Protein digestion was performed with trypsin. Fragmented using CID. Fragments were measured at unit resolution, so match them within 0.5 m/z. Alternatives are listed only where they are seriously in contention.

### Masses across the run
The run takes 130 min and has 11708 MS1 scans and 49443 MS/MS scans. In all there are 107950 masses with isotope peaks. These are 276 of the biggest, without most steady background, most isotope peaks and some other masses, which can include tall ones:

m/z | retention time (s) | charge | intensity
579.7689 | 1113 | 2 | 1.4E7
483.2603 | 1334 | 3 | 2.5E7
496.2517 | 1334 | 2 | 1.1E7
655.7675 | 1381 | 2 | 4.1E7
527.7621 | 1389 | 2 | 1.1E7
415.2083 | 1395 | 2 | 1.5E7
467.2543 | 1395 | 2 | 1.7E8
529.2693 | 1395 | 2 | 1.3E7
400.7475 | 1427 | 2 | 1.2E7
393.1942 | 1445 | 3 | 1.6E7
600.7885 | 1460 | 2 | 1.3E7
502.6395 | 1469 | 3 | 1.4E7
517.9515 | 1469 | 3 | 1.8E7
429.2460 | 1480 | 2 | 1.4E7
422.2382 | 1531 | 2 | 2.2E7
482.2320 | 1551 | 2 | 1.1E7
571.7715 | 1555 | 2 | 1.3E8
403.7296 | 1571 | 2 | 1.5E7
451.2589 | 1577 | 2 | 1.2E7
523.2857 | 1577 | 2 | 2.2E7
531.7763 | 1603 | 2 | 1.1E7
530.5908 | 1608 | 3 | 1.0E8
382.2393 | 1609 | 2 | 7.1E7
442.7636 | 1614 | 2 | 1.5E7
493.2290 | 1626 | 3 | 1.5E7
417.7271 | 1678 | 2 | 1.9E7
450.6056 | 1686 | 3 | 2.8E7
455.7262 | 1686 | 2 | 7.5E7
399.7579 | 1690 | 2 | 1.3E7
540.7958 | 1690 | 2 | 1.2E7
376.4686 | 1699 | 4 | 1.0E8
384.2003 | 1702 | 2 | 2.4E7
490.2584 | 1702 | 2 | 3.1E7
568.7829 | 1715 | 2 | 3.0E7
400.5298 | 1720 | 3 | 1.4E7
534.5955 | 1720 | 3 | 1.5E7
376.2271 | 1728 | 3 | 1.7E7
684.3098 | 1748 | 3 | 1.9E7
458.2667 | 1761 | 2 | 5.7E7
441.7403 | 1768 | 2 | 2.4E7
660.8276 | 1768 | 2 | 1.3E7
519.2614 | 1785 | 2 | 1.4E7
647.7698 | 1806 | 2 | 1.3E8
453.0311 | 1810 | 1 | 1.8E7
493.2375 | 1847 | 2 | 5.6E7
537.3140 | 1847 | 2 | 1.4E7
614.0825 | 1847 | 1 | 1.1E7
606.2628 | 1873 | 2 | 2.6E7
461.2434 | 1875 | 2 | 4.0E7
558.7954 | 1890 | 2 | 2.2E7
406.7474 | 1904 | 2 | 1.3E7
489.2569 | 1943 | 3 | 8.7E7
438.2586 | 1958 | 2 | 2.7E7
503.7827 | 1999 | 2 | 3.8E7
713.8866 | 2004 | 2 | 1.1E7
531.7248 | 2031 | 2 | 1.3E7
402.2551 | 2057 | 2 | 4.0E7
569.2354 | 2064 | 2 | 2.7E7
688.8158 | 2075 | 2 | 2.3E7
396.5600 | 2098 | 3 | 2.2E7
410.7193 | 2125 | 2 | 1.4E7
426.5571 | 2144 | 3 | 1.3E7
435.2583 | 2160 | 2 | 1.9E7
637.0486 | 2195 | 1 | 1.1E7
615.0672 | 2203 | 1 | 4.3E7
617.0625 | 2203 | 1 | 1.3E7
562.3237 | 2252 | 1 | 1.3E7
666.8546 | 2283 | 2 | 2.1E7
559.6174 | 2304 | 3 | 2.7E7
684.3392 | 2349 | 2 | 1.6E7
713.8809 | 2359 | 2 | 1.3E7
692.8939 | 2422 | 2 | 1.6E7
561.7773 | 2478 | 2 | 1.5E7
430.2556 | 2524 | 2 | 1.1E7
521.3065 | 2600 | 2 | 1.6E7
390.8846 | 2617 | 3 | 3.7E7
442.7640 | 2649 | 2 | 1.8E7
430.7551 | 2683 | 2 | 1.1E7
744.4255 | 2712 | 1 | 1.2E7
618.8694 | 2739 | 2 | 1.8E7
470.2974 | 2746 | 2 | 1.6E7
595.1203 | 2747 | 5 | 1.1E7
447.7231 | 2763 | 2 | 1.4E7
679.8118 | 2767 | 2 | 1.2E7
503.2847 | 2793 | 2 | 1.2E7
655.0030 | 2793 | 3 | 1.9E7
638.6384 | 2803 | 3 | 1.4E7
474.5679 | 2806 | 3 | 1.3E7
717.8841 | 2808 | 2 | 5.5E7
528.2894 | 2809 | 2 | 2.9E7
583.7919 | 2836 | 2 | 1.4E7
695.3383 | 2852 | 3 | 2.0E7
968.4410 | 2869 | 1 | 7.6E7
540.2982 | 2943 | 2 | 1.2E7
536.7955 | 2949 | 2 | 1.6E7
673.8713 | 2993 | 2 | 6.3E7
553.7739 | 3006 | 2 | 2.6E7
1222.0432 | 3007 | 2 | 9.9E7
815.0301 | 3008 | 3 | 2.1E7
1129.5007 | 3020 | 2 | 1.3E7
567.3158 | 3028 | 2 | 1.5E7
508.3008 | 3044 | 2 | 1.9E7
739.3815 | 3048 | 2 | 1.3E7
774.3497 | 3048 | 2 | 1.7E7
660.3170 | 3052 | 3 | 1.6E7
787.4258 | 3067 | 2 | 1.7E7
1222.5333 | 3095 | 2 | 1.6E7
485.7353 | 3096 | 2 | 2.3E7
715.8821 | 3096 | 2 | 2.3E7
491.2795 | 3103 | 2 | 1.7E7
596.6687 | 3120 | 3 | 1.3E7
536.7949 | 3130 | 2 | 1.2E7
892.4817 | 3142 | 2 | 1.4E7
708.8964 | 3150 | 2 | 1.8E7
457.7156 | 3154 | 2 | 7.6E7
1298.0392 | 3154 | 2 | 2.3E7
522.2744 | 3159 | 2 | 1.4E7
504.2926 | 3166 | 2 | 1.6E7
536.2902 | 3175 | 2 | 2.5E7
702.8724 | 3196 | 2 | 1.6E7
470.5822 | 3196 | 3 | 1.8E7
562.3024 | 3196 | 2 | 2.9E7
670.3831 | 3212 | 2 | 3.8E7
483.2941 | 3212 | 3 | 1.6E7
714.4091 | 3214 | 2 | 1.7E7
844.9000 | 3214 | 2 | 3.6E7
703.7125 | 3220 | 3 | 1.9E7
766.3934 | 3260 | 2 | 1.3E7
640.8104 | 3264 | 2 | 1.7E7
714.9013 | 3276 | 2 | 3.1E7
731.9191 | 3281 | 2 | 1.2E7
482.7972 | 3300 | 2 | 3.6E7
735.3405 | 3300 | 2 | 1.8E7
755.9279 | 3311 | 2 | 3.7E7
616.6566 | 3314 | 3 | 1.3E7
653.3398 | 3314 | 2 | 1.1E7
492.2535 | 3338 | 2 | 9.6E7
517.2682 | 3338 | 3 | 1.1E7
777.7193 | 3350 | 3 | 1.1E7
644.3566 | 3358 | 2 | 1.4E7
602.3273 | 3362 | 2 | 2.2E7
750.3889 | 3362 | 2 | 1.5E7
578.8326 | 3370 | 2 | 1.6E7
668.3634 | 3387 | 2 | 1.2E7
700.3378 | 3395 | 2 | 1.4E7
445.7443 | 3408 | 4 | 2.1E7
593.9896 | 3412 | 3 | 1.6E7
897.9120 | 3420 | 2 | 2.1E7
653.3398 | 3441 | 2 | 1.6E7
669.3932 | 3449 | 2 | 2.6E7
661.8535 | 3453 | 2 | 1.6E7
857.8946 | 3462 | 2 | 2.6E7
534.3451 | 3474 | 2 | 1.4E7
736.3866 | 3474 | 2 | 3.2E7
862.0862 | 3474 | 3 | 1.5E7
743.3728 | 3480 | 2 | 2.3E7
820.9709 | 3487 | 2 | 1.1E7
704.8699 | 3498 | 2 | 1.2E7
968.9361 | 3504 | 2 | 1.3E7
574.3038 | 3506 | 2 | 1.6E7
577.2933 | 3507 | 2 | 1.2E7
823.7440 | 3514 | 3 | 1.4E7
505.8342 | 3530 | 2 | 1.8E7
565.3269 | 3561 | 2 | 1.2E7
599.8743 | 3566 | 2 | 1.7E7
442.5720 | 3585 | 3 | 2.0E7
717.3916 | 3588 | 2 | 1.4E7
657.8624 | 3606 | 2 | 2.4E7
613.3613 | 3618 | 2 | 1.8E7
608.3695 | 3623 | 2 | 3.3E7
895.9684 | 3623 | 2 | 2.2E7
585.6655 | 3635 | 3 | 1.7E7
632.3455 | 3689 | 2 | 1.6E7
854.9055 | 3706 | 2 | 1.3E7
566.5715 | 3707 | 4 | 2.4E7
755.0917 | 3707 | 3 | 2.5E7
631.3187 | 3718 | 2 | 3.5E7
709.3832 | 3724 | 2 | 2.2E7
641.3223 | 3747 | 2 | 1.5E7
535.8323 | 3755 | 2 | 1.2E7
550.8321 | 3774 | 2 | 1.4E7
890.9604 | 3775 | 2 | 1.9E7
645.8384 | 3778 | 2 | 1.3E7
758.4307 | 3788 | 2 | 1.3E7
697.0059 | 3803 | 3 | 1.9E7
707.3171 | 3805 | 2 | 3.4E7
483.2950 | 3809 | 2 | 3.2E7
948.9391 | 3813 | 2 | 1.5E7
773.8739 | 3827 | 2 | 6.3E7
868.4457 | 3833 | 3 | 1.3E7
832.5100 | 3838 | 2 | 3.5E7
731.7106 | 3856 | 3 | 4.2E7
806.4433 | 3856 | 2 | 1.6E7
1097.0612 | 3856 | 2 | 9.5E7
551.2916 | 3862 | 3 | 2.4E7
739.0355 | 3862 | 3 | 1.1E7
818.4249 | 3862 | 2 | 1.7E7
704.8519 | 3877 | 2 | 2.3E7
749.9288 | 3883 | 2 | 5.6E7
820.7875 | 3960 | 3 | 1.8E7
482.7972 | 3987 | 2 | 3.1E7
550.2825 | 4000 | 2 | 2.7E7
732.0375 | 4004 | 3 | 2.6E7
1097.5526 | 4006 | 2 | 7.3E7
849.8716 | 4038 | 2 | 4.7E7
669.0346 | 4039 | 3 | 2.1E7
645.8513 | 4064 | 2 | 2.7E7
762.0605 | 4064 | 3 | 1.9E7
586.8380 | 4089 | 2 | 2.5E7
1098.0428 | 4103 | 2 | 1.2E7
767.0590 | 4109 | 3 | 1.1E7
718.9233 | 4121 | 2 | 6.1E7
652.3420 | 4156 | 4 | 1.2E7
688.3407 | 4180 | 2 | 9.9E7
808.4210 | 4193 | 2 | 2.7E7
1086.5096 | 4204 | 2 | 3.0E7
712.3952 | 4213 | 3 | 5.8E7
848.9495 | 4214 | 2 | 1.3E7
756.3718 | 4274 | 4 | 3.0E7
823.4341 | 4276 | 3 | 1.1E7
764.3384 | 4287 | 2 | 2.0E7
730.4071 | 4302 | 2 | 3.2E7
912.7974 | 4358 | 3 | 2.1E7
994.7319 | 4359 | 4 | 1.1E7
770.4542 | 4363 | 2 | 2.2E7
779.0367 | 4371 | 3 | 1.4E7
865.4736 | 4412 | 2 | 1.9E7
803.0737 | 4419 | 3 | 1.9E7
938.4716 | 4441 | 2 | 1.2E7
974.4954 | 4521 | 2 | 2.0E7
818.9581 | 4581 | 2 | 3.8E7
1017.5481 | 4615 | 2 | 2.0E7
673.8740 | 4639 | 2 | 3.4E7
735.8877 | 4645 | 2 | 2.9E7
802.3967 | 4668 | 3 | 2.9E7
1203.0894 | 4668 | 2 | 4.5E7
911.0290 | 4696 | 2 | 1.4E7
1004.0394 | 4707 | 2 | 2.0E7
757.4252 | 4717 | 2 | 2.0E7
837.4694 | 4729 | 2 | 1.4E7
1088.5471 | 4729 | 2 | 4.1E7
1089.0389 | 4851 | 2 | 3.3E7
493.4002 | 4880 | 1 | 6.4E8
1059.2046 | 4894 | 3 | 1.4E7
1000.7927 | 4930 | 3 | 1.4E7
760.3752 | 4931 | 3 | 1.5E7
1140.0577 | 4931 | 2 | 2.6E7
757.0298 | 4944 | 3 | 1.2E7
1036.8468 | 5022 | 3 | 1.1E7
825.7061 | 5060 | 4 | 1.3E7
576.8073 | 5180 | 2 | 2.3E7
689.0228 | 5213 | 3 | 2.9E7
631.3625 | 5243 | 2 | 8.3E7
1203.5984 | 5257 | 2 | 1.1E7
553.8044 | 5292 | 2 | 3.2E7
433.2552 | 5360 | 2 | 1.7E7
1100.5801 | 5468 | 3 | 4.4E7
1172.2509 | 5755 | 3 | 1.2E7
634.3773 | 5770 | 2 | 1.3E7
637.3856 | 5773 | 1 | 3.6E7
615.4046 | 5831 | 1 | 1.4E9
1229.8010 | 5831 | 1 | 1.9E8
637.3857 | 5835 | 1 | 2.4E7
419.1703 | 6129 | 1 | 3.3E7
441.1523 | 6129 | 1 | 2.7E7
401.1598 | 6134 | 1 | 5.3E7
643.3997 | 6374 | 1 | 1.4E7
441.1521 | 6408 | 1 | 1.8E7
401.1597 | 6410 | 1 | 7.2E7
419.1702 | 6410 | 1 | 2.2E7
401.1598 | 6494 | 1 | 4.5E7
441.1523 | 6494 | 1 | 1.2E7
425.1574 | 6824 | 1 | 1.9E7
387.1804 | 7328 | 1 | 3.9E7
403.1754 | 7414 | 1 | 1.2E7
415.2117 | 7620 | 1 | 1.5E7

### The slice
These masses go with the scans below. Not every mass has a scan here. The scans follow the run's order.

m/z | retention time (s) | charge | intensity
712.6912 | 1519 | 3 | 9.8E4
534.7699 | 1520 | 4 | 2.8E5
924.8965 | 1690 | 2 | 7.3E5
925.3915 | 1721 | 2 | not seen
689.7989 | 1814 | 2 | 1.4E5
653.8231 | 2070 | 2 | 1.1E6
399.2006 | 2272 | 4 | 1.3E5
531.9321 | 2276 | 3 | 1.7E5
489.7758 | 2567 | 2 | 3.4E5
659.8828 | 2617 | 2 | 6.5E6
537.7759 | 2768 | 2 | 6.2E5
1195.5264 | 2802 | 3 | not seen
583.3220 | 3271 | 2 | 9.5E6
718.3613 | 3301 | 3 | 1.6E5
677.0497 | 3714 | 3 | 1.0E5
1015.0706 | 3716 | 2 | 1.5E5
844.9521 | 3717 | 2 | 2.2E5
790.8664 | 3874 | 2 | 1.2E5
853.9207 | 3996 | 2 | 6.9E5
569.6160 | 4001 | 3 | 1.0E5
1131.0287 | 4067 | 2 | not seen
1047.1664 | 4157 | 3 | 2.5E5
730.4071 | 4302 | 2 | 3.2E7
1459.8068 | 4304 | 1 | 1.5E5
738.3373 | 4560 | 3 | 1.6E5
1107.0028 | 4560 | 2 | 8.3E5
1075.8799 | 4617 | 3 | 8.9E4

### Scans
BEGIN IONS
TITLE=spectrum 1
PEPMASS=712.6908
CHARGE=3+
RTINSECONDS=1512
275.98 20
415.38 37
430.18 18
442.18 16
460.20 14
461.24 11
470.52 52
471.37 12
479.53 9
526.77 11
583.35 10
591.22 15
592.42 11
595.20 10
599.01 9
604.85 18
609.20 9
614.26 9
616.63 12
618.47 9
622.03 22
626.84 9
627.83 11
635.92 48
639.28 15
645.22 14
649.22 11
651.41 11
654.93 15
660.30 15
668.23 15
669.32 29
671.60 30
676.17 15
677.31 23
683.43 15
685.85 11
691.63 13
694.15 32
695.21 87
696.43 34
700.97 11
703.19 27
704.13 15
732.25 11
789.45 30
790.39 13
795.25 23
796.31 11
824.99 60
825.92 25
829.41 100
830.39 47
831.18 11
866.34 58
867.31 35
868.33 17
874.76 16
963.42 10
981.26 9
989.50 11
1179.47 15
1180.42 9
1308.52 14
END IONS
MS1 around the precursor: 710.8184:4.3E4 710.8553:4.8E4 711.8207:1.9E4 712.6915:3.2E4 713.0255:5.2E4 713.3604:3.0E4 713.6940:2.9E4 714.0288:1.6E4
Peak identities:
m/z 415.38: y8²⁺
m/z 430.18: y4
m/z 460.20: a5
m/z 635.92: y12²⁺
m/z 645.22: y6 or b13-H2O²⁺
m/z 668.23: a7
m/z 671.60: y13²⁺
m/z 732.25: y7
m/z 789.45: y15²⁺
m/z 795.25: b8
m/z 796.31: b8 iso1
m/z 824.99: y16²⁺
m/z 829.41: y8
m/z 830.39: y8 iso1
m/z 866.34: b9
m/z 867.31: b9 iso1
m/z 874.76: y17²⁺
m/z 963.42: b10
m/z 989.50: y19²⁺
m/z 1179.47: b12
m/z 1180.42: b12 iso1
Proposed peptide: SADDVAHVAPSEQPSSKPSVK [99%]

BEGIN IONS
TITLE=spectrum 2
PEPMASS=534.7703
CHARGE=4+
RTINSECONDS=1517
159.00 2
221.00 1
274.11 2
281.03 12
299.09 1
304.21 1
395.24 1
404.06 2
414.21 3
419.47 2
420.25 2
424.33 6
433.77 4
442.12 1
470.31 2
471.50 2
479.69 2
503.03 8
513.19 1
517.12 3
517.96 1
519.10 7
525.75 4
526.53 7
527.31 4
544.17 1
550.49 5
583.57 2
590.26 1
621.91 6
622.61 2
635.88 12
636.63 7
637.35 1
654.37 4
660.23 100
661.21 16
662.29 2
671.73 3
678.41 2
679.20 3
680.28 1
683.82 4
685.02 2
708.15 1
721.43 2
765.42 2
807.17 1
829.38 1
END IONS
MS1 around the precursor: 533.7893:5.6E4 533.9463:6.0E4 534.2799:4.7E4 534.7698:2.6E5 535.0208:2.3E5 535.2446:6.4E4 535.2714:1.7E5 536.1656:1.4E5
Peak identities:
m/z 159.00: b2
m/z 433.77: b9²⁺
m/z 525.75: b11²⁺
m/z 550.49: y16³⁺
m/z 635.88: y12²⁺
m/z 660.23: y19³⁺
Proposed peptide: SADDVAHVAPSEQPSSKPSVK [99%]

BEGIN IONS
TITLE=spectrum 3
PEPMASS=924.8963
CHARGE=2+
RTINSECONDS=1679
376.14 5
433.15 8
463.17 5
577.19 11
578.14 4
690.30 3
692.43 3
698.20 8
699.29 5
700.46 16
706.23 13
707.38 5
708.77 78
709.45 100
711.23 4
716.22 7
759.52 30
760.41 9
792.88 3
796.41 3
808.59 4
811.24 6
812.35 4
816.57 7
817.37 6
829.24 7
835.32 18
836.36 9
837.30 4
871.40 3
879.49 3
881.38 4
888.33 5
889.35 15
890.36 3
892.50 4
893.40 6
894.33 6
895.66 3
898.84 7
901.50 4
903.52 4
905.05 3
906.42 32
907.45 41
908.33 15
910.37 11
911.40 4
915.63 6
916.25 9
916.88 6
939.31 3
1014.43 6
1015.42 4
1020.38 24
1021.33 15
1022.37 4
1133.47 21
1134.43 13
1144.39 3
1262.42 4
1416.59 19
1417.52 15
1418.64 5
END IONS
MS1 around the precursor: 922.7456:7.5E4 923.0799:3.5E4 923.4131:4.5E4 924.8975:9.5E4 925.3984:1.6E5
Peak identities:
m/z 376.14: y3
m/z 433.15: b4
m/z 463.17: y4
m/z 577.19: y5
m/z 578.14: y5 iso1
m/z 698.20: b7-H2O
m/z 699.29: b7-H2O iso1
m/z 706.23: y6
m/z 707.38: y6 iso1
m/z 708.77: y13²⁺
m/z 716.22: b7
m/z 759.52: y14²⁺
m/z 811.24: b8-H2O
m/z 812.35: b8-H2O iso1
m/z 829.24: b8
m/z 835.32: y7
m/z 836.36: y7 iso1
m/z 888.33: y8-H2O
m/z 889.35: y8-NH3
m/z 890.36: y8-NH3 iso1
m/z 906.42: y8
m/z 1014.43: b10
m/z 1015.42: b10 iso1
m/z 1020.38: y9
m/z 1021.33: y9 iso1
m/z 1133.47: y10
m/z 1134.43: y10 iso1
m/z 1262.42: y11
m/z 1416.59: y13
m/z 1417.52: y13 iso1
Proposed peptide: TDDTPGELNAEENSSNR [99%]

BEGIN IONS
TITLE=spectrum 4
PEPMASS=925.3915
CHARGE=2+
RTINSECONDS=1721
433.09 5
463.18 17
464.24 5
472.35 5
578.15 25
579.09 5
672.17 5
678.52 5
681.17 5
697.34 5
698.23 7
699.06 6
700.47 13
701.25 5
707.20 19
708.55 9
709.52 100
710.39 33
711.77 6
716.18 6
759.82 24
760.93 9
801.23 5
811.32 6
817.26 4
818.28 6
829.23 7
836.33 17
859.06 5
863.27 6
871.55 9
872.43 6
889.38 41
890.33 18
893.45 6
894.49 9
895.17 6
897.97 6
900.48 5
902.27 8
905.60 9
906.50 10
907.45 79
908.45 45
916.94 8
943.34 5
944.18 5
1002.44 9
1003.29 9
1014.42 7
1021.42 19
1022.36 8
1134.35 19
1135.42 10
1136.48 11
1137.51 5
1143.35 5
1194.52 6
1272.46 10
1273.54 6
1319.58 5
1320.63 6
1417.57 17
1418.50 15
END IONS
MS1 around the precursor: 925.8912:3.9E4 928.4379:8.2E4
Relative to scan 3, the neutral mass is about 0.99 Da heavier. Shared peaks include that scan's b4, b7, b8, b10, y4 and y14²⁺.
Peak identities:
m/z 433.09: b4
m/z 463.18: y4
m/z 464.24: y4 iso1
m/z 578.15: y5
m/z 579.09: y5 iso1
m/z 698.23: b7-H2O
m/z 700.47: y13-H2O²⁺
m/z 707.20: y6
m/z 709.52: y13²⁺
m/z 716.18: b7
m/z 759.82: y14²⁺
m/z 811.32: b8-H2O
m/z 817.26: y15²⁺
m/z 818.28: y7-H2O
m/z 829.23: b8
m/z 836.33: y7
m/z 907.45: y8
m/z 908.45: y8 iso1
m/z 943.34: b9
m/z 1003.29: y9-H2O
m/z 1014.42: b10
m/z 1021.42: y9
m/z 1022.36: y9 iso1
m/z 1134.35: y10
m/z 1135.42: y10 iso1
m/z 1143.35: b11
m/z 1272.46: b12
m/z 1273.54: b12 iso1
m/z 1320.63: y12
m/z 1417.57: y13
m/z 1418.50: y13 iso1
Proposed peptide: TDDTPGELNAEEN(deam)SSNR [60%]; TDDTPGELNAEENSSN(deam)R [35%]

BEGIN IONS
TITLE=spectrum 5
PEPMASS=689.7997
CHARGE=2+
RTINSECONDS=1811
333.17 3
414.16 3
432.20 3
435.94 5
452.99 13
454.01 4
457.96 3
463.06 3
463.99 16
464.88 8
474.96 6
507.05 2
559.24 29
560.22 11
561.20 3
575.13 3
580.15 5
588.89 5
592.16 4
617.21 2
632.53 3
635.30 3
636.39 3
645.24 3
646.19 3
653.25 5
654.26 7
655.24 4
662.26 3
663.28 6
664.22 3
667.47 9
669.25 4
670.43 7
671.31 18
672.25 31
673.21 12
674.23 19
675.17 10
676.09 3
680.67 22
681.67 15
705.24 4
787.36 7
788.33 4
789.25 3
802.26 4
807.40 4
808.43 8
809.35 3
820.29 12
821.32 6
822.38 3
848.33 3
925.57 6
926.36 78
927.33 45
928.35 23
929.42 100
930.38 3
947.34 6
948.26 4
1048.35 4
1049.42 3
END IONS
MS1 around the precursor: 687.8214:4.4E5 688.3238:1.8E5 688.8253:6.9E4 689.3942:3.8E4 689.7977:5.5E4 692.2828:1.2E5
Peak identities:
m/z 333.17: y3
m/z 414.16: b4-H2O
m/z 432.20: b4
m/z 559.24: y5
m/z 560.22: y5 iso1
m/z 575.13: b5-NH3
m/z 592.16: b5
m/z 674.23: y6
m/z 675.17: y6 iso1
m/z 680.67: precursor-H2O²⁺
m/z 705.24: b6
m/z 787.36: y7
m/z 788.33: y7 iso1
m/z 802.26: b7-H2O
m/z 820.29: b7
m/z 821.32: b7 iso1
m/z 929.42: y8-H2O
m/z 947.34: y8
m/z 948.26: y8 iso1
m/z 1048.35: y9
m/z 1049.42: y9 iso1
Proposed peptide: N(deam)SQTC(cam)LDPEASR [75%]; NSQ(deam)TC(cam)LDPEASR [20%]

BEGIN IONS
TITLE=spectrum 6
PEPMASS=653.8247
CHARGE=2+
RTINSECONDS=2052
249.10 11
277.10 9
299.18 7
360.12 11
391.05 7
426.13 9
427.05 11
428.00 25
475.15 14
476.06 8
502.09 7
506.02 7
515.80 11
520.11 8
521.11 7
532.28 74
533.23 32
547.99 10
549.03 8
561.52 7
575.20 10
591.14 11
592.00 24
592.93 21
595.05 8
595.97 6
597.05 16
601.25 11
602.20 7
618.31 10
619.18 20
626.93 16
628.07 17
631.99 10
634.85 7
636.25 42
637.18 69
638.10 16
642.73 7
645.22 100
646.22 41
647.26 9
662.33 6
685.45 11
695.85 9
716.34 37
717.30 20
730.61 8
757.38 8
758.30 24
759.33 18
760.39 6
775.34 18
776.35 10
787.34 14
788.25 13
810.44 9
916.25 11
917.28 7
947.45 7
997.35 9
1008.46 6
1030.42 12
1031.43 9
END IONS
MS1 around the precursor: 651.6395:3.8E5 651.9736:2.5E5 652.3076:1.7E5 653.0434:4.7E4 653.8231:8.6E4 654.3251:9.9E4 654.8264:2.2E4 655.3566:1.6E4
Peak identities:
m/z 249.10: a2
m/z 277.10: b2
m/z 360.12: y3
m/z 391.05: b3
m/z 475.15: y4
m/z 502.09: b4-H2O
m/z 515.80: y10²⁺
m/z 520.11: b4
m/z 532.28: y5
m/z 533.23: y5 iso1
m/z 591.14: b5
m/z 662.33: b6
m/z 716.34: y7
m/z 717.30: y7 iso1
m/z 757.38: b7-H2O
m/z 758.30: b7-NH3
m/z 775.34: b7
m/z 776.35: b7 iso1
m/z 787.34: y8
m/z 916.25: y9
m/z 917.28: y9 iso1
m/z 947.45: b9
m/z 1030.42: y10
m/z 1031.43: y10 iso1
Proposed peptide: YLNEAALGDANR [99%]

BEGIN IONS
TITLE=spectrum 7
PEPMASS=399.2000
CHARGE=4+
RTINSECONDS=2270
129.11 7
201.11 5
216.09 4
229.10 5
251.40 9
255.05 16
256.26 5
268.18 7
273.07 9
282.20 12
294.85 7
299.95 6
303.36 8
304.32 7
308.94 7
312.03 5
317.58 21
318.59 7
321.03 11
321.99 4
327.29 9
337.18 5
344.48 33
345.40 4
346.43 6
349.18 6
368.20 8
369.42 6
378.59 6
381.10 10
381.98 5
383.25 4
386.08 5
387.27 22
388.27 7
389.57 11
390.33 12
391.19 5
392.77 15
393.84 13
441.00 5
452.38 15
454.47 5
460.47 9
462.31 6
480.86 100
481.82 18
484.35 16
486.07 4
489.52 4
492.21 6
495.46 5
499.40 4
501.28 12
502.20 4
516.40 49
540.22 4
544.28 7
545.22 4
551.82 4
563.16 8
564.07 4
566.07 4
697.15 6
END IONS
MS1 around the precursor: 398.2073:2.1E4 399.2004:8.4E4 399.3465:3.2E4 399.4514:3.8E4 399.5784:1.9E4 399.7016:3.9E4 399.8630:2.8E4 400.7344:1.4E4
Peak identities:
m/z 216.09: b2
m/z 282.20: b5²⁺
m/z 317.58: b6²⁺
m/z 321.03: y7³⁺
m/z 344.48: y8³⁺
m/z 452.38: y6²⁺
m/z 460.47: y11³⁺
m/z 480.86: y7²⁺
m/z 492.21: b4
m/z 516.40: y8²⁺
m/z 551.82: y9²⁺
m/z 563.16: b5
m/z 564.07: b5 iso1
Proposed peptide: SKFEAAGIWYEHR [98%]

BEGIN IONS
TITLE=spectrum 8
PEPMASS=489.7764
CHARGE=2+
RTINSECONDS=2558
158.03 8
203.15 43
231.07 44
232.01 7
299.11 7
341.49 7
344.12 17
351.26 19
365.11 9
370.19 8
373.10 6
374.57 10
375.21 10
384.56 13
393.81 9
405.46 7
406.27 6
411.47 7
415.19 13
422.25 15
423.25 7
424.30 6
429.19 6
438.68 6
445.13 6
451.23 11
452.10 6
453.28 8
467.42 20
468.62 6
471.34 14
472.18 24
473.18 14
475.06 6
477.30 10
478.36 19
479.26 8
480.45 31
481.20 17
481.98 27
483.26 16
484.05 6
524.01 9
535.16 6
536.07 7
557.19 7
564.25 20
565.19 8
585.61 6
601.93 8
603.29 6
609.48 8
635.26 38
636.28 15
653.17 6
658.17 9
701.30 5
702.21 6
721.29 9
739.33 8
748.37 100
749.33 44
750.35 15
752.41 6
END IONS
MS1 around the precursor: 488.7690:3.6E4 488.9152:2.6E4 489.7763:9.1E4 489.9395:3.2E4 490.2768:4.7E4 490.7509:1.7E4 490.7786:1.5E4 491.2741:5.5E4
Peak identities:
m/z 203.15: a2
m/z 231.07: b2
m/z 344.12: b3
m/z 365.11: y3
m/z 374.57: y8²⁺
m/z 415.19: b4
m/z 422.25: y4
m/z 480.45: precursor-H2O²⁺
m/z 557.19: b6
m/z 564.25: y6
m/z 565.19: y6 iso1
m/z 635.26: y7
m/z 636.28: y7 iso1
m/z 748.37: y8
m/z 749.33: y8 iso1
Proposed peptide: MVIAAAGAFK [99%]

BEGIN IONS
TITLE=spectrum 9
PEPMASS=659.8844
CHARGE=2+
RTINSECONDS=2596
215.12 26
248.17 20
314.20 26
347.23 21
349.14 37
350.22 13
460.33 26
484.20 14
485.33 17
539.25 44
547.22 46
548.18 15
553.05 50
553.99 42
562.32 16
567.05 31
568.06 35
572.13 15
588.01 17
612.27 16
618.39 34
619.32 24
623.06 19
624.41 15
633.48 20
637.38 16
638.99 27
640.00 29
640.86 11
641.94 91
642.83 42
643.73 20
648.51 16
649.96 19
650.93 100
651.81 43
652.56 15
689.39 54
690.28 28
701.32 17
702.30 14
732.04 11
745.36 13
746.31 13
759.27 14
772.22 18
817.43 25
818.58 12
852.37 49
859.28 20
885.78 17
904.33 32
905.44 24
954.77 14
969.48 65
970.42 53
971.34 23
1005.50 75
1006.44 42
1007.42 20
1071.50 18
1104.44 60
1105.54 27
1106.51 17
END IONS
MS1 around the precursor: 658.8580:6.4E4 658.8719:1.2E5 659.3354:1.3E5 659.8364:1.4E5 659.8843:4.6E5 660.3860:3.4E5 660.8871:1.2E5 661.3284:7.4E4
Peak identities:
m/z 215.12: b2
m/z 248.17: y2
m/z 314.20: b3
m/z 347.23: y3
m/z 460.33: y4
m/z 484.20: b5-H2O
m/z 547.22: y5
m/z 548.18: y5 iso1
m/z 553.05: y11²⁺
m/z 612.27: b6-H2O
m/z 618.39: y6
m/z 650.93: precursor-H2O²⁺
m/z 689.39: y7
m/z 690.28: y7 iso1
m/z 701.32: b7
m/z 772.22: b8
m/z 817.43: y8
m/z 818.58: y8 iso1
m/z 859.28: b9
m/z 904.33: y9
m/z 1005.50: y10
m/z 1006.44: y10 iso1
m/z 1071.50: b11
m/z 1104.44: y11
m/z 1105.54: y11 iso1
Proposed peptide: TLVTSQAASLVTK [99%]

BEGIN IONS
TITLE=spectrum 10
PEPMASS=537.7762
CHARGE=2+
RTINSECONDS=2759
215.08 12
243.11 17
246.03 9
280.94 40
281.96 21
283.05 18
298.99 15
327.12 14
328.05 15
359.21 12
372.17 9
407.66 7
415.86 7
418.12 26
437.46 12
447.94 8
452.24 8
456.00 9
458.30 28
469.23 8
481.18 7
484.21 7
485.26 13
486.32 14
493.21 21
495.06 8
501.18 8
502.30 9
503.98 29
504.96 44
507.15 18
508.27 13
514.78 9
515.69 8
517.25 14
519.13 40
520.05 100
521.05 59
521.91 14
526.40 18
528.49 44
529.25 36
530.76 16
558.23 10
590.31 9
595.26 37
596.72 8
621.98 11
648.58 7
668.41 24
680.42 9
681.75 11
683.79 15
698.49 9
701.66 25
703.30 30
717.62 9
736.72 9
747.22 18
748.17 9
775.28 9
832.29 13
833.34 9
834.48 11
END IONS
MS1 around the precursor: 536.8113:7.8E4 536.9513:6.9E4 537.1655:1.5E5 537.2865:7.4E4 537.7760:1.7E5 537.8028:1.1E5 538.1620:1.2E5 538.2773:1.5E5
Peak identities: no assignments
Proposed peptide: no confident match

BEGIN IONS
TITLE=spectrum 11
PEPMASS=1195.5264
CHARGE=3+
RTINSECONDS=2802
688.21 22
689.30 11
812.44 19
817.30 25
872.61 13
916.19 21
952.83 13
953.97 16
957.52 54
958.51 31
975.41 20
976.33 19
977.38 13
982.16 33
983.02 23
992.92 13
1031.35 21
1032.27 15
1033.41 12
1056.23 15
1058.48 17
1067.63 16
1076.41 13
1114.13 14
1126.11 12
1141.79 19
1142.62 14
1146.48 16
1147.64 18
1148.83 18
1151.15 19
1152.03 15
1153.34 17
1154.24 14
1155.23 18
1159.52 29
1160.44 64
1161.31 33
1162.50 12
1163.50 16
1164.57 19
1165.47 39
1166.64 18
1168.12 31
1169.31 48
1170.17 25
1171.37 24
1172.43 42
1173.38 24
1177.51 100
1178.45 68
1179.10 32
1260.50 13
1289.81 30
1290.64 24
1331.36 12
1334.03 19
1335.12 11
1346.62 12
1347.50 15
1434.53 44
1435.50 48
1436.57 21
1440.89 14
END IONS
Peak identities: no assignments
Proposed peptide: none found

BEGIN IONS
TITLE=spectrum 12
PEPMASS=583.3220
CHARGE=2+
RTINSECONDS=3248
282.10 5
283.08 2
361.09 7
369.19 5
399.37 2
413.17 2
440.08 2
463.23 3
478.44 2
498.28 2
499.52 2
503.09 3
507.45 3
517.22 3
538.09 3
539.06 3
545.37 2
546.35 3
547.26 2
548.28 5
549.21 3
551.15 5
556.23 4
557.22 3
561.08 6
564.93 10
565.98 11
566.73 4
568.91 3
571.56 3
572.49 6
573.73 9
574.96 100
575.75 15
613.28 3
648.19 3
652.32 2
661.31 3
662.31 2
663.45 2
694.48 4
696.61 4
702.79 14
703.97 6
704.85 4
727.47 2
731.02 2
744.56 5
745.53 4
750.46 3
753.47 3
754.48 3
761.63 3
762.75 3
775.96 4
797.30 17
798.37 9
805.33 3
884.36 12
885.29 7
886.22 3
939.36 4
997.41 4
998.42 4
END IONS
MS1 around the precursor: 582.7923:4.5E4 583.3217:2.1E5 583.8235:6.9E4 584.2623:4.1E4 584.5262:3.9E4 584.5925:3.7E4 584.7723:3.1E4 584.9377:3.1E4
Peak identities: no assignments
Proposed peptide: none found

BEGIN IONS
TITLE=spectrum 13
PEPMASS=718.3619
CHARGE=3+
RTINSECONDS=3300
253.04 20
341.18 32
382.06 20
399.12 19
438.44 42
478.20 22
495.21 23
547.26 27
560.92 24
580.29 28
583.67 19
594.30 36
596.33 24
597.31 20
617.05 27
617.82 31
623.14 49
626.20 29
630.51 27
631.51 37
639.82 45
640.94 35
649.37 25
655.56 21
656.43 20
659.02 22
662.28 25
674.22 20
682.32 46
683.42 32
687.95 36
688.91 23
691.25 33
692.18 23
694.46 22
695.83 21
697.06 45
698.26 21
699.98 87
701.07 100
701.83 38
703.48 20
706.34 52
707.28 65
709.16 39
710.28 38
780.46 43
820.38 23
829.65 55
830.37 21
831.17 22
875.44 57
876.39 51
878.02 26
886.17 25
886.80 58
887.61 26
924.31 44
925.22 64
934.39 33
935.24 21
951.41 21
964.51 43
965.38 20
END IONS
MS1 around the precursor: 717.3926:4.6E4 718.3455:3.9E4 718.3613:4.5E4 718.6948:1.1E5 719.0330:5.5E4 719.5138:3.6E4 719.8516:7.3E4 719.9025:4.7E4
Peak identities:
m/z 253.04: y2
m/z 382.06: y3
m/z 495.21: y4
m/z 560.92: b10²⁺
m/z 594.30: y5
m/z 596.33: b11²⁺
m/z 639.82: b12²⁺
m/z 707.28: y6
m/z 780.46: b15²⁺
m/z 830.37: b8-NH3 or b16²⁺
m/z 875.44: y8
m/z 886.80: b17²⁺
m/z 951.41: b18²⁺
Proposed peptide: ESNKPYGAIC(cam)ASPALVLEPH [99%]

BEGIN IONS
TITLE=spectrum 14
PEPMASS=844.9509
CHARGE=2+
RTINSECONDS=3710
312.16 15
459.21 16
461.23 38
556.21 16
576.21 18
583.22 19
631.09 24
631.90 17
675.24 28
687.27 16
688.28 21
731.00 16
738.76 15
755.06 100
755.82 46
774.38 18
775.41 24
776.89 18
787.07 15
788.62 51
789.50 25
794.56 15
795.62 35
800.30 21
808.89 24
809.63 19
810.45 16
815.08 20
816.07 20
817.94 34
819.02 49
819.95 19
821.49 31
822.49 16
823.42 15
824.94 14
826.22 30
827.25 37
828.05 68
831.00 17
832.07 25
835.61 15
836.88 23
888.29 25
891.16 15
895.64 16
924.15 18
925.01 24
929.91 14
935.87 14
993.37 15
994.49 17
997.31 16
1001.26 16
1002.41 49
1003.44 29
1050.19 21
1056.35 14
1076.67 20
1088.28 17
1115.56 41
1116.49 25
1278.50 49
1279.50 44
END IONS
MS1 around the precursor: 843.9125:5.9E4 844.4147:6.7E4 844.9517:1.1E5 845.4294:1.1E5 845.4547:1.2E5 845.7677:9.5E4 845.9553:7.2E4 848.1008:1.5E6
Peak identities:
m/z 312.16: b3
m/z 461.23: y5
m/z 556.21: b5-H2O
m/z 576.21: y6
m/z 675.24: y7
m/z 687.27: b6
m/z 774.38: y8
m/z 794.56: y15²⁺
m/z 888.29: y9
m/z 1002.41: y10
m/z 1003.44: y10 iso1
m/z 1115.56: y11
m/z 1116.49: y11 iso1
m/z 1278.50: y12
m/z 1279.50: y12 iso1
Proposed peptide: TPLVYLNNVVDGSAAR [99%]

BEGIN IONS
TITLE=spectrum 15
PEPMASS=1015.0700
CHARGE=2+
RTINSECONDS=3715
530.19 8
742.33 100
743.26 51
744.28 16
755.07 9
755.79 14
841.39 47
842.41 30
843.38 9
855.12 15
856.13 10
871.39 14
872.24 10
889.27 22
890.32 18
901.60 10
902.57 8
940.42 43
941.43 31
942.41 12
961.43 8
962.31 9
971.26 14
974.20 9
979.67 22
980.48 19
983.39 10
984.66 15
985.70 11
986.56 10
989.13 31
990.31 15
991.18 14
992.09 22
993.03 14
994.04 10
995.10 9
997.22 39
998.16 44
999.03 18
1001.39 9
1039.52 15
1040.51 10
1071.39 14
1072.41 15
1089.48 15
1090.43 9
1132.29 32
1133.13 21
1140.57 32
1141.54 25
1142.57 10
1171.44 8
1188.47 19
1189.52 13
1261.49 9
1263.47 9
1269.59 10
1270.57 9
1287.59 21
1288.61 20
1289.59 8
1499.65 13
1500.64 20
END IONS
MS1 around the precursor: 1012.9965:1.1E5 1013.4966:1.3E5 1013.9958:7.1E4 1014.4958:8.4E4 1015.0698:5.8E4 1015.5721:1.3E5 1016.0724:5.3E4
Peak identities:
m/z 530.19: b5
m/z 742.33: y7
m/z 743.26: y7 iso1
m/z 841.39: y8
m/z 842.41: y8 iso1
m/z 871.39: b8-H2O
m/z 889.27: b8
m/z 940.42: y9
m/z 941.43: y9 iso1
m/z 1039.52: y10
m/z 1040.51: y10 iso1
m/z 1071.39: b10-H2O
m/z 1089.48: b10
m/z 1090.43: b10 iso1
m/z 1140.57: y11
m/z 1141.54: y11 iso1
m/z 1171.44: b11-NH3
m/z 1188.47: b11
m/z 1189.52: b11 iso1
m/z 1269.59: b12-H2O
m/z 1270.57: b12-H2O iso1
m/z 1287.59: b12
m/z 1288.61: b12 iso1
m/z 1499.65: y14
Proposed peptide: IITSDPYVTVVVPQATVAR [90%]

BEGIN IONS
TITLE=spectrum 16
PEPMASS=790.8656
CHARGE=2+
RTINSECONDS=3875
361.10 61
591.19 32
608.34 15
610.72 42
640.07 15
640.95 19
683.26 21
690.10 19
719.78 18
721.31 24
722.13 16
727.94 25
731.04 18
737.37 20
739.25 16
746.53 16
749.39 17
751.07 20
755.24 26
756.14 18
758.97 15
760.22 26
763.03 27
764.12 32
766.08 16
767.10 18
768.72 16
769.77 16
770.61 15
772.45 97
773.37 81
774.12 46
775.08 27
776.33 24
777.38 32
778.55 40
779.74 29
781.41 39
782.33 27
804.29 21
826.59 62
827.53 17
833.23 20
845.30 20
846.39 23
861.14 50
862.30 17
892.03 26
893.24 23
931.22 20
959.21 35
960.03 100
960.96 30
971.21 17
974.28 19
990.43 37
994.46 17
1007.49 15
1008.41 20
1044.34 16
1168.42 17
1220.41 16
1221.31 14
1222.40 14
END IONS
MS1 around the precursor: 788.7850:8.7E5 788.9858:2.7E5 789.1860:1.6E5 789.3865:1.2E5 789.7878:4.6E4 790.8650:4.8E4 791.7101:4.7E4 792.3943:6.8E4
Peak identities:
m/z 361.10: y2
m/z 640.95: y10²⁺
m/z 781.41: precursor-H2O²⁺
m/z 1007.49: y8
Proposed peptide: LGELC(cam)DTPAFDWR as its M+1 isotope [35%]; other [65%]

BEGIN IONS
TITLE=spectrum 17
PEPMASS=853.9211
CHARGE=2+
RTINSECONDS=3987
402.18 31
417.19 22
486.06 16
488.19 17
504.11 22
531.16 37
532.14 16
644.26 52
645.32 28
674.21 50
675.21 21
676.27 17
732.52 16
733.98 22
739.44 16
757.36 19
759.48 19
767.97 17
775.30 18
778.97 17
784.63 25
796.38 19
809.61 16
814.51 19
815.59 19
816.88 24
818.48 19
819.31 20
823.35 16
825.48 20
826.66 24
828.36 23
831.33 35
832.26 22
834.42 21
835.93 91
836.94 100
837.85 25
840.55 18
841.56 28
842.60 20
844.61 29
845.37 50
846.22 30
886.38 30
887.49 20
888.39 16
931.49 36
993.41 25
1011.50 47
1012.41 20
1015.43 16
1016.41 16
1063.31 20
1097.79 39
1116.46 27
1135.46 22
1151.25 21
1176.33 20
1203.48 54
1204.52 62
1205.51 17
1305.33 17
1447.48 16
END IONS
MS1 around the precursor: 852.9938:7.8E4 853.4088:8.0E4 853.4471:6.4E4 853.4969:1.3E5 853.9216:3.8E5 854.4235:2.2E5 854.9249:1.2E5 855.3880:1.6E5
Peak identities:
m/z 402.18: y4
m/z 486.06: b5-H2O
m/z 504.11: b5
m/z 531.16: y5
m/z 532.14: y5 iso1
m/z 644.26: y6
m/z 645.32: y6 iso1
m/z 674.21: b7-H2O
m/z 675.21: b7-H2O iso1
m/z 757.36: y7
m/z 767.97: y14²⁺
m/z 818.48: y15²⁺
m/z 886.38: y8
m/z 887.49: y8 iso1
m/z 1015.43: y9
m/z 1063.31: b10
m/z 1116.46: y10
m/z 1176.33: b11
m/z 1203.48: y11
m/z 1305.33: b12
m/z 1447.48: b14
Proposed peptide: ATDSESTEEILEAALK [99%]

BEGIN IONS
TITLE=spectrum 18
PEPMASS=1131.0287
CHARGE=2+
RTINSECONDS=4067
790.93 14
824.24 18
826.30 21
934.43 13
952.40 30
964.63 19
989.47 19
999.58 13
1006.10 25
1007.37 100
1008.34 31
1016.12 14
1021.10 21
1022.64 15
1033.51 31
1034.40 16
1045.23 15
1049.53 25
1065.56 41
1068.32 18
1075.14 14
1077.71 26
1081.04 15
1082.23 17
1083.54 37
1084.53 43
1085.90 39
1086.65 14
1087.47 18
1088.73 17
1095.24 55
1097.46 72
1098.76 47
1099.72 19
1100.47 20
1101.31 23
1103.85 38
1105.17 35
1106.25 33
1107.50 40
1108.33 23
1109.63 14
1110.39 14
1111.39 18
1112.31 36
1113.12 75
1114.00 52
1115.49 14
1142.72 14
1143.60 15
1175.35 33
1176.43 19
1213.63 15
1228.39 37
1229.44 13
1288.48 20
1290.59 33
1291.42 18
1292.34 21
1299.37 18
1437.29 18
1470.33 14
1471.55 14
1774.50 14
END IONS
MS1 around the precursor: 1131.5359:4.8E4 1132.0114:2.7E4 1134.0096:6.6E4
Peak identities:
m/z 824.24: y6
m/z 934.43: y7-H2O or a10
m/z 952.40: y7
m/z 1033.51: b11
m/z 1034.40: b11 iso1
m/z 1045.23: y18²⁺
m/z 1065.56: y8
m/z 1228.39: y9
m/z 1229.44: y9 iso1
Proposed peptide: TAMAISSEGNAYLQESQFWK [75%]; IAM(ox)SISGEGNGYLQESQFWK [5%]; other [20%]

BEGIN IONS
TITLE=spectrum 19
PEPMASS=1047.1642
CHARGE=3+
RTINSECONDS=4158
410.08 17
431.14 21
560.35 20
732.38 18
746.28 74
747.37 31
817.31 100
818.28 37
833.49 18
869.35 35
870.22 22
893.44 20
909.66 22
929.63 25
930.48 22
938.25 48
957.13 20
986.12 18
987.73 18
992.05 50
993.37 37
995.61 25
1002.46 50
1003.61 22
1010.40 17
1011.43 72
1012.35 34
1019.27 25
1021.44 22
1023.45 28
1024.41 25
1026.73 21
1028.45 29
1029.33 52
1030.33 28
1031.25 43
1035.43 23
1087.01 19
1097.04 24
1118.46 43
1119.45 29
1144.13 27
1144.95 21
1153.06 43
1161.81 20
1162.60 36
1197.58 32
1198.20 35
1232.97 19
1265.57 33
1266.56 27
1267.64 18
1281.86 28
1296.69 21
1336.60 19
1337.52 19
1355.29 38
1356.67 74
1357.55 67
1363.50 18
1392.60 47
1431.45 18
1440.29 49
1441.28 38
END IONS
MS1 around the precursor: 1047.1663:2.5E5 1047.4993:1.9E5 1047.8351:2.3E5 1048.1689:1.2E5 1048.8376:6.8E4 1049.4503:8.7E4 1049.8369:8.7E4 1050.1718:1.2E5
Peak identities:
m/z 410.08: b5-H2O
m/z 431.14: y4
m/z 746.28: y7
m/z 747.37: y7 iso1
m/z 817.31: y8
m/z 818.28: y8 iso1
m/z 893.44: b17-H2O²⁺
m/z 938.25: b18²⁺
m/z 1002.46: b19-H2O²⁺
m/z 1011.43: b19²⁺
m/z 1028.45: y19-H2O²⁺
m/z 1118.46: y11
m/z 1119.45: y11 iso1
m/z 1153.06: b22-H2O²⁺
m/z 1161.81: b22²⁺
m/z 1197.58: b23²⁺
m/z 1265.57: y12
m/z 1266.56: y12 iso1
m/z 1336.60: y13
m/z 1337.52: y13 iso1
m/z 1355.29: b26²⁺
m/z 1356.67: y25²⁺
m/z 1392.60: y26²⁺
m/z 1440.29: b28²⁺
Proposed peptide: EGAVAPIKDQGSC(cam)GSC(cam)WAFSTIASVEGINK [90%]

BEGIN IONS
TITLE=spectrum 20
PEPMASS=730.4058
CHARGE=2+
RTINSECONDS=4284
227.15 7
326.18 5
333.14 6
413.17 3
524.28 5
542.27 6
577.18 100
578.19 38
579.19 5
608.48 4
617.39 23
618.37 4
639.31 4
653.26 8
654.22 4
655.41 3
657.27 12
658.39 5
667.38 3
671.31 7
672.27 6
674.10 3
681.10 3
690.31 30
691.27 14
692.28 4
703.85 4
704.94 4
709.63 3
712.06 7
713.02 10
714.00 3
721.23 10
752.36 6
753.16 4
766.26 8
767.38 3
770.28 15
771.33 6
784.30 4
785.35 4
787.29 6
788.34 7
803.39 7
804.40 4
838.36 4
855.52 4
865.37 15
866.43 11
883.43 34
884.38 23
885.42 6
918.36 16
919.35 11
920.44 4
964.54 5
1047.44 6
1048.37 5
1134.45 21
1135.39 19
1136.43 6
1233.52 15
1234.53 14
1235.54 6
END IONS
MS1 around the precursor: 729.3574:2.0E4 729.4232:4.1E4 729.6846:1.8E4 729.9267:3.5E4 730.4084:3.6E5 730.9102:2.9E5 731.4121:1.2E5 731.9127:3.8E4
Peak identities:
m/z 227.15: b2
m/z 326.18: b3
m/z 333.14: y3
m/z 413.17: b4
m/z 542.27: b5
m/z 577.18: y5
m/z 578.19: y5 iso1
m/z 617.39: y11²⁺
m/z 639.31: b6-H2O
m/z 657.27: b6
m/z 658.39: b6 iso1
m/z 690.31: y6
m/z 691.27: y6 iso1
m/z 721.23: precursor-H2O²⁺
m/z 752.36: b7-H2O
m/z 770.28: b7
m/z 771.33: b7 iso1
m/z 803.39: y7
m/z 804.40: y7 iso1
m/z 865.37: b8-H2O
m/z 866.43: b8-H2O iso1
m/z 883.43: b8
m/z 884.38: b8 iso1
m/z 918.36: y8
m/z 919.35: y8 iso1
m/z 1047.44: y9
m/z 1134.45: y10
m/z 1233.52: y11
m/z 1234.53: y11 iso1
Proposed peptide: LLVSEDLLPFGEK [99%]

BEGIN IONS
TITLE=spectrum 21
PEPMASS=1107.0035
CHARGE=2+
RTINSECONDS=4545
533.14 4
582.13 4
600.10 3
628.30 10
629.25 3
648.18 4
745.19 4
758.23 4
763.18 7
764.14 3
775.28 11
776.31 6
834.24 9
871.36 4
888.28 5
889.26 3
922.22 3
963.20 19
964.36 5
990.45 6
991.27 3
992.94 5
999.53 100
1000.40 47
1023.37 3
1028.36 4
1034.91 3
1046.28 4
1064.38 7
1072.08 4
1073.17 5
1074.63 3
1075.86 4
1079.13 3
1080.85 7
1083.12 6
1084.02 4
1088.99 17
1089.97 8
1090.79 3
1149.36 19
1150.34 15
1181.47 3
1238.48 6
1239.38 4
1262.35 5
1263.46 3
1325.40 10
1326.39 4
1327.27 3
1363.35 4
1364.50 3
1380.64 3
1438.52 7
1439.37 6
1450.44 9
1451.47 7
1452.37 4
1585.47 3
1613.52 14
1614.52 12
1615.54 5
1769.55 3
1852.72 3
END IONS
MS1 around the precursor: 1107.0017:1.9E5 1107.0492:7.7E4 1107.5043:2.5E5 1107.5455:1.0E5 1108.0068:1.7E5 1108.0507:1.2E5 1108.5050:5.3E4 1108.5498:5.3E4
Peak identities:
m/z 533.14: y4
m/z 582.13: b6-H2O
m/z 600.10: b6
m/z 648.18: y5
m/z 834.24: y7
m/z 963.20: y8
m/z 964.36: y8 iso1
m/z 999.53: y17²⁺
m/z 1046.28: b10-H2O
m/z 1064.38: b10
m/z 1149.36: y9
m/z 1150.34: y9 iso1
m/z 1262.35: y10
m/z 1263.46: y10 iso1
m/z 1450.44: y12 or b13
m/z 1613.52: y13
m/z 1614.52: y13 iso1
Proposed peptide: SQPMGVYSTLWEADDWATR [99%]

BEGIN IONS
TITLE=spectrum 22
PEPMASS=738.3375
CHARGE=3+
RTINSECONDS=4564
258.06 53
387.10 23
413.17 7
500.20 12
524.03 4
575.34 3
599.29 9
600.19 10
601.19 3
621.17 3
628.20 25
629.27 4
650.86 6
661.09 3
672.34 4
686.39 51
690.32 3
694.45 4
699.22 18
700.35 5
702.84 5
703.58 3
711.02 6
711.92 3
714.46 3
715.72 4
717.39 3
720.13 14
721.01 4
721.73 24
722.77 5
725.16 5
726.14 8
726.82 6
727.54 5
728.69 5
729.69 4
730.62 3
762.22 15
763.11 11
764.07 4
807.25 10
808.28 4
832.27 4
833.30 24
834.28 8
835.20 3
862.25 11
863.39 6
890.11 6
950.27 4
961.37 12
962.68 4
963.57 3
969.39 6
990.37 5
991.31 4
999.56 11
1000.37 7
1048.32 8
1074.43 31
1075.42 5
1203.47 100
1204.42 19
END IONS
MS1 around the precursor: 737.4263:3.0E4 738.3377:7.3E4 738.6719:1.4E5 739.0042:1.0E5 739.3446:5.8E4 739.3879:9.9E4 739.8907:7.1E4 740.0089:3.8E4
Peak identities:
m/z 258.06: y2-H2O
m/z 575.34: y9²⁺
m/z 600.19: b6
m/z 601.19: b6 iso1
m/z 690.32: b12²⁺
m/z 726.14: y12²⁺ or b13²⁺
m/z 807.25: y13²⁺
m/z 833.30: b8-NH3
m/z 969.39: b17²⁺
m/z 999.56: y17²⁺
Proposed peptide: SQPMGVYSTLWEADDWATR [90%]

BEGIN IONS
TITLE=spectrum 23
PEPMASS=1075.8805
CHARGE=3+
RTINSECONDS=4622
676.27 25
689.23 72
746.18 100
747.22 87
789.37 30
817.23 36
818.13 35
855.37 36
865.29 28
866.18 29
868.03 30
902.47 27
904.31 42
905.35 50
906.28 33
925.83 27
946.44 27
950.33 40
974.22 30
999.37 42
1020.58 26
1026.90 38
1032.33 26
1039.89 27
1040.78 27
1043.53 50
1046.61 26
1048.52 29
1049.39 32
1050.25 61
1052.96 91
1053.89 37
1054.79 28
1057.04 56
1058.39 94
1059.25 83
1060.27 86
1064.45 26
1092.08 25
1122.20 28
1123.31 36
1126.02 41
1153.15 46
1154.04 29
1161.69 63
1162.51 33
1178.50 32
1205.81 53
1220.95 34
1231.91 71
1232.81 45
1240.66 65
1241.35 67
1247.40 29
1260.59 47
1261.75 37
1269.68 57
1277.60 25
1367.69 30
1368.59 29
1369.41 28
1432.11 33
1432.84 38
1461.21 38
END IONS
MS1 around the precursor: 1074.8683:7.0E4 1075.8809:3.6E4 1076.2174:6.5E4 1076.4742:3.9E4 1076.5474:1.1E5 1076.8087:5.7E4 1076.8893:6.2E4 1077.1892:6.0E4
Peak identities:
m/z 689.23: y6
m/z 746.18: y7
m/z 817.23: y8
m/z 904.31: y9
m/z 1052.96: b19²⁺
m/z 1122.20: y11
m/z 1126.02: b20²⁺
m/z 1161.69: b21²⁺
m/z 1178.50: y22²⁺
m/z 1240.66: b23²⁺
m/z 1247.40: y23²⁺
m/z 1277.60: b12-H2O
m/z 1367.69: b26²⁺
m/z 1432.11: b27²⁺
Proposed peptide: SVYVGNIHPQVTEPLIQEVFASAGPVEGC(cam)K [45%]; SVYVGNIHPQVTEPLLQEVFASAGPVEGC(cam)K [45%]

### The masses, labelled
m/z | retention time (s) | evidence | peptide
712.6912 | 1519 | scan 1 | SADDVAHVAPSEQPSSKPSVK
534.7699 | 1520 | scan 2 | SADDVAHVAPSEQPSSKPSVK
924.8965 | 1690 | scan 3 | TDDTPGELNAEENSSNR
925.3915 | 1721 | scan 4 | TDDTPGELNAEEN(deam)SSNR (site uncertain)
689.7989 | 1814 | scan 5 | N(deam)SQTC(cam)LDPEASR (site uncertain)
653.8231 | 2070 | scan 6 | YLNEAALGDANR
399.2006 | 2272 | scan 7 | SKFEAAGIWYEHR
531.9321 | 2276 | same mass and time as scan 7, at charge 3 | SKFEAAGIWYEHR
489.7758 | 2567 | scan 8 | MVIAAAGAFK
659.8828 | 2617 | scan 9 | TLVTSQAASLVTK
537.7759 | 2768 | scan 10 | unknown
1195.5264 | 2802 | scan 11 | unknown
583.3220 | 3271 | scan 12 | unknown
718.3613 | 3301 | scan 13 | ESNKPYGAIC(cam)ASPALVLEPH
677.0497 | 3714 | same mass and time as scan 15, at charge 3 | IITSDPYVTVVVPQATVAR
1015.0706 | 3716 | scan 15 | IITSDPYVTVVVPQATVAR
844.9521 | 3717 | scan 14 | TPLVYLNNVVDGSAAR
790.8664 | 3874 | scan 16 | LGELC(cam)DTPAFDWR as its M+1 isotope (only a guess)
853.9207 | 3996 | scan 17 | ATDSESTEEILEAALK
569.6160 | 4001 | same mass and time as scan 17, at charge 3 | ATDSESTEEILEAALK
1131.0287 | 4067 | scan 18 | TAMAISSEGNAYLQESQFWK (uncertain)
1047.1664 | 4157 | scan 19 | EGAVAPIKDQGSC(cam)GSC(cam)WAFSTIASVEGINK
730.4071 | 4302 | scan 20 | LLVSEDLLPFGEK
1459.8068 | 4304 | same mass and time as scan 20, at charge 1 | LLVSEDLLPFGEK
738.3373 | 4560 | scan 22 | SQPMGVYSTLWEADDWATR
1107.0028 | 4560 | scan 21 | SQPMGVYSTLWEADDWATR
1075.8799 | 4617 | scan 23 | SVYVGNIHPQVTEPLIQEVFASAGPVEGC(cam)K (I or L uncertain)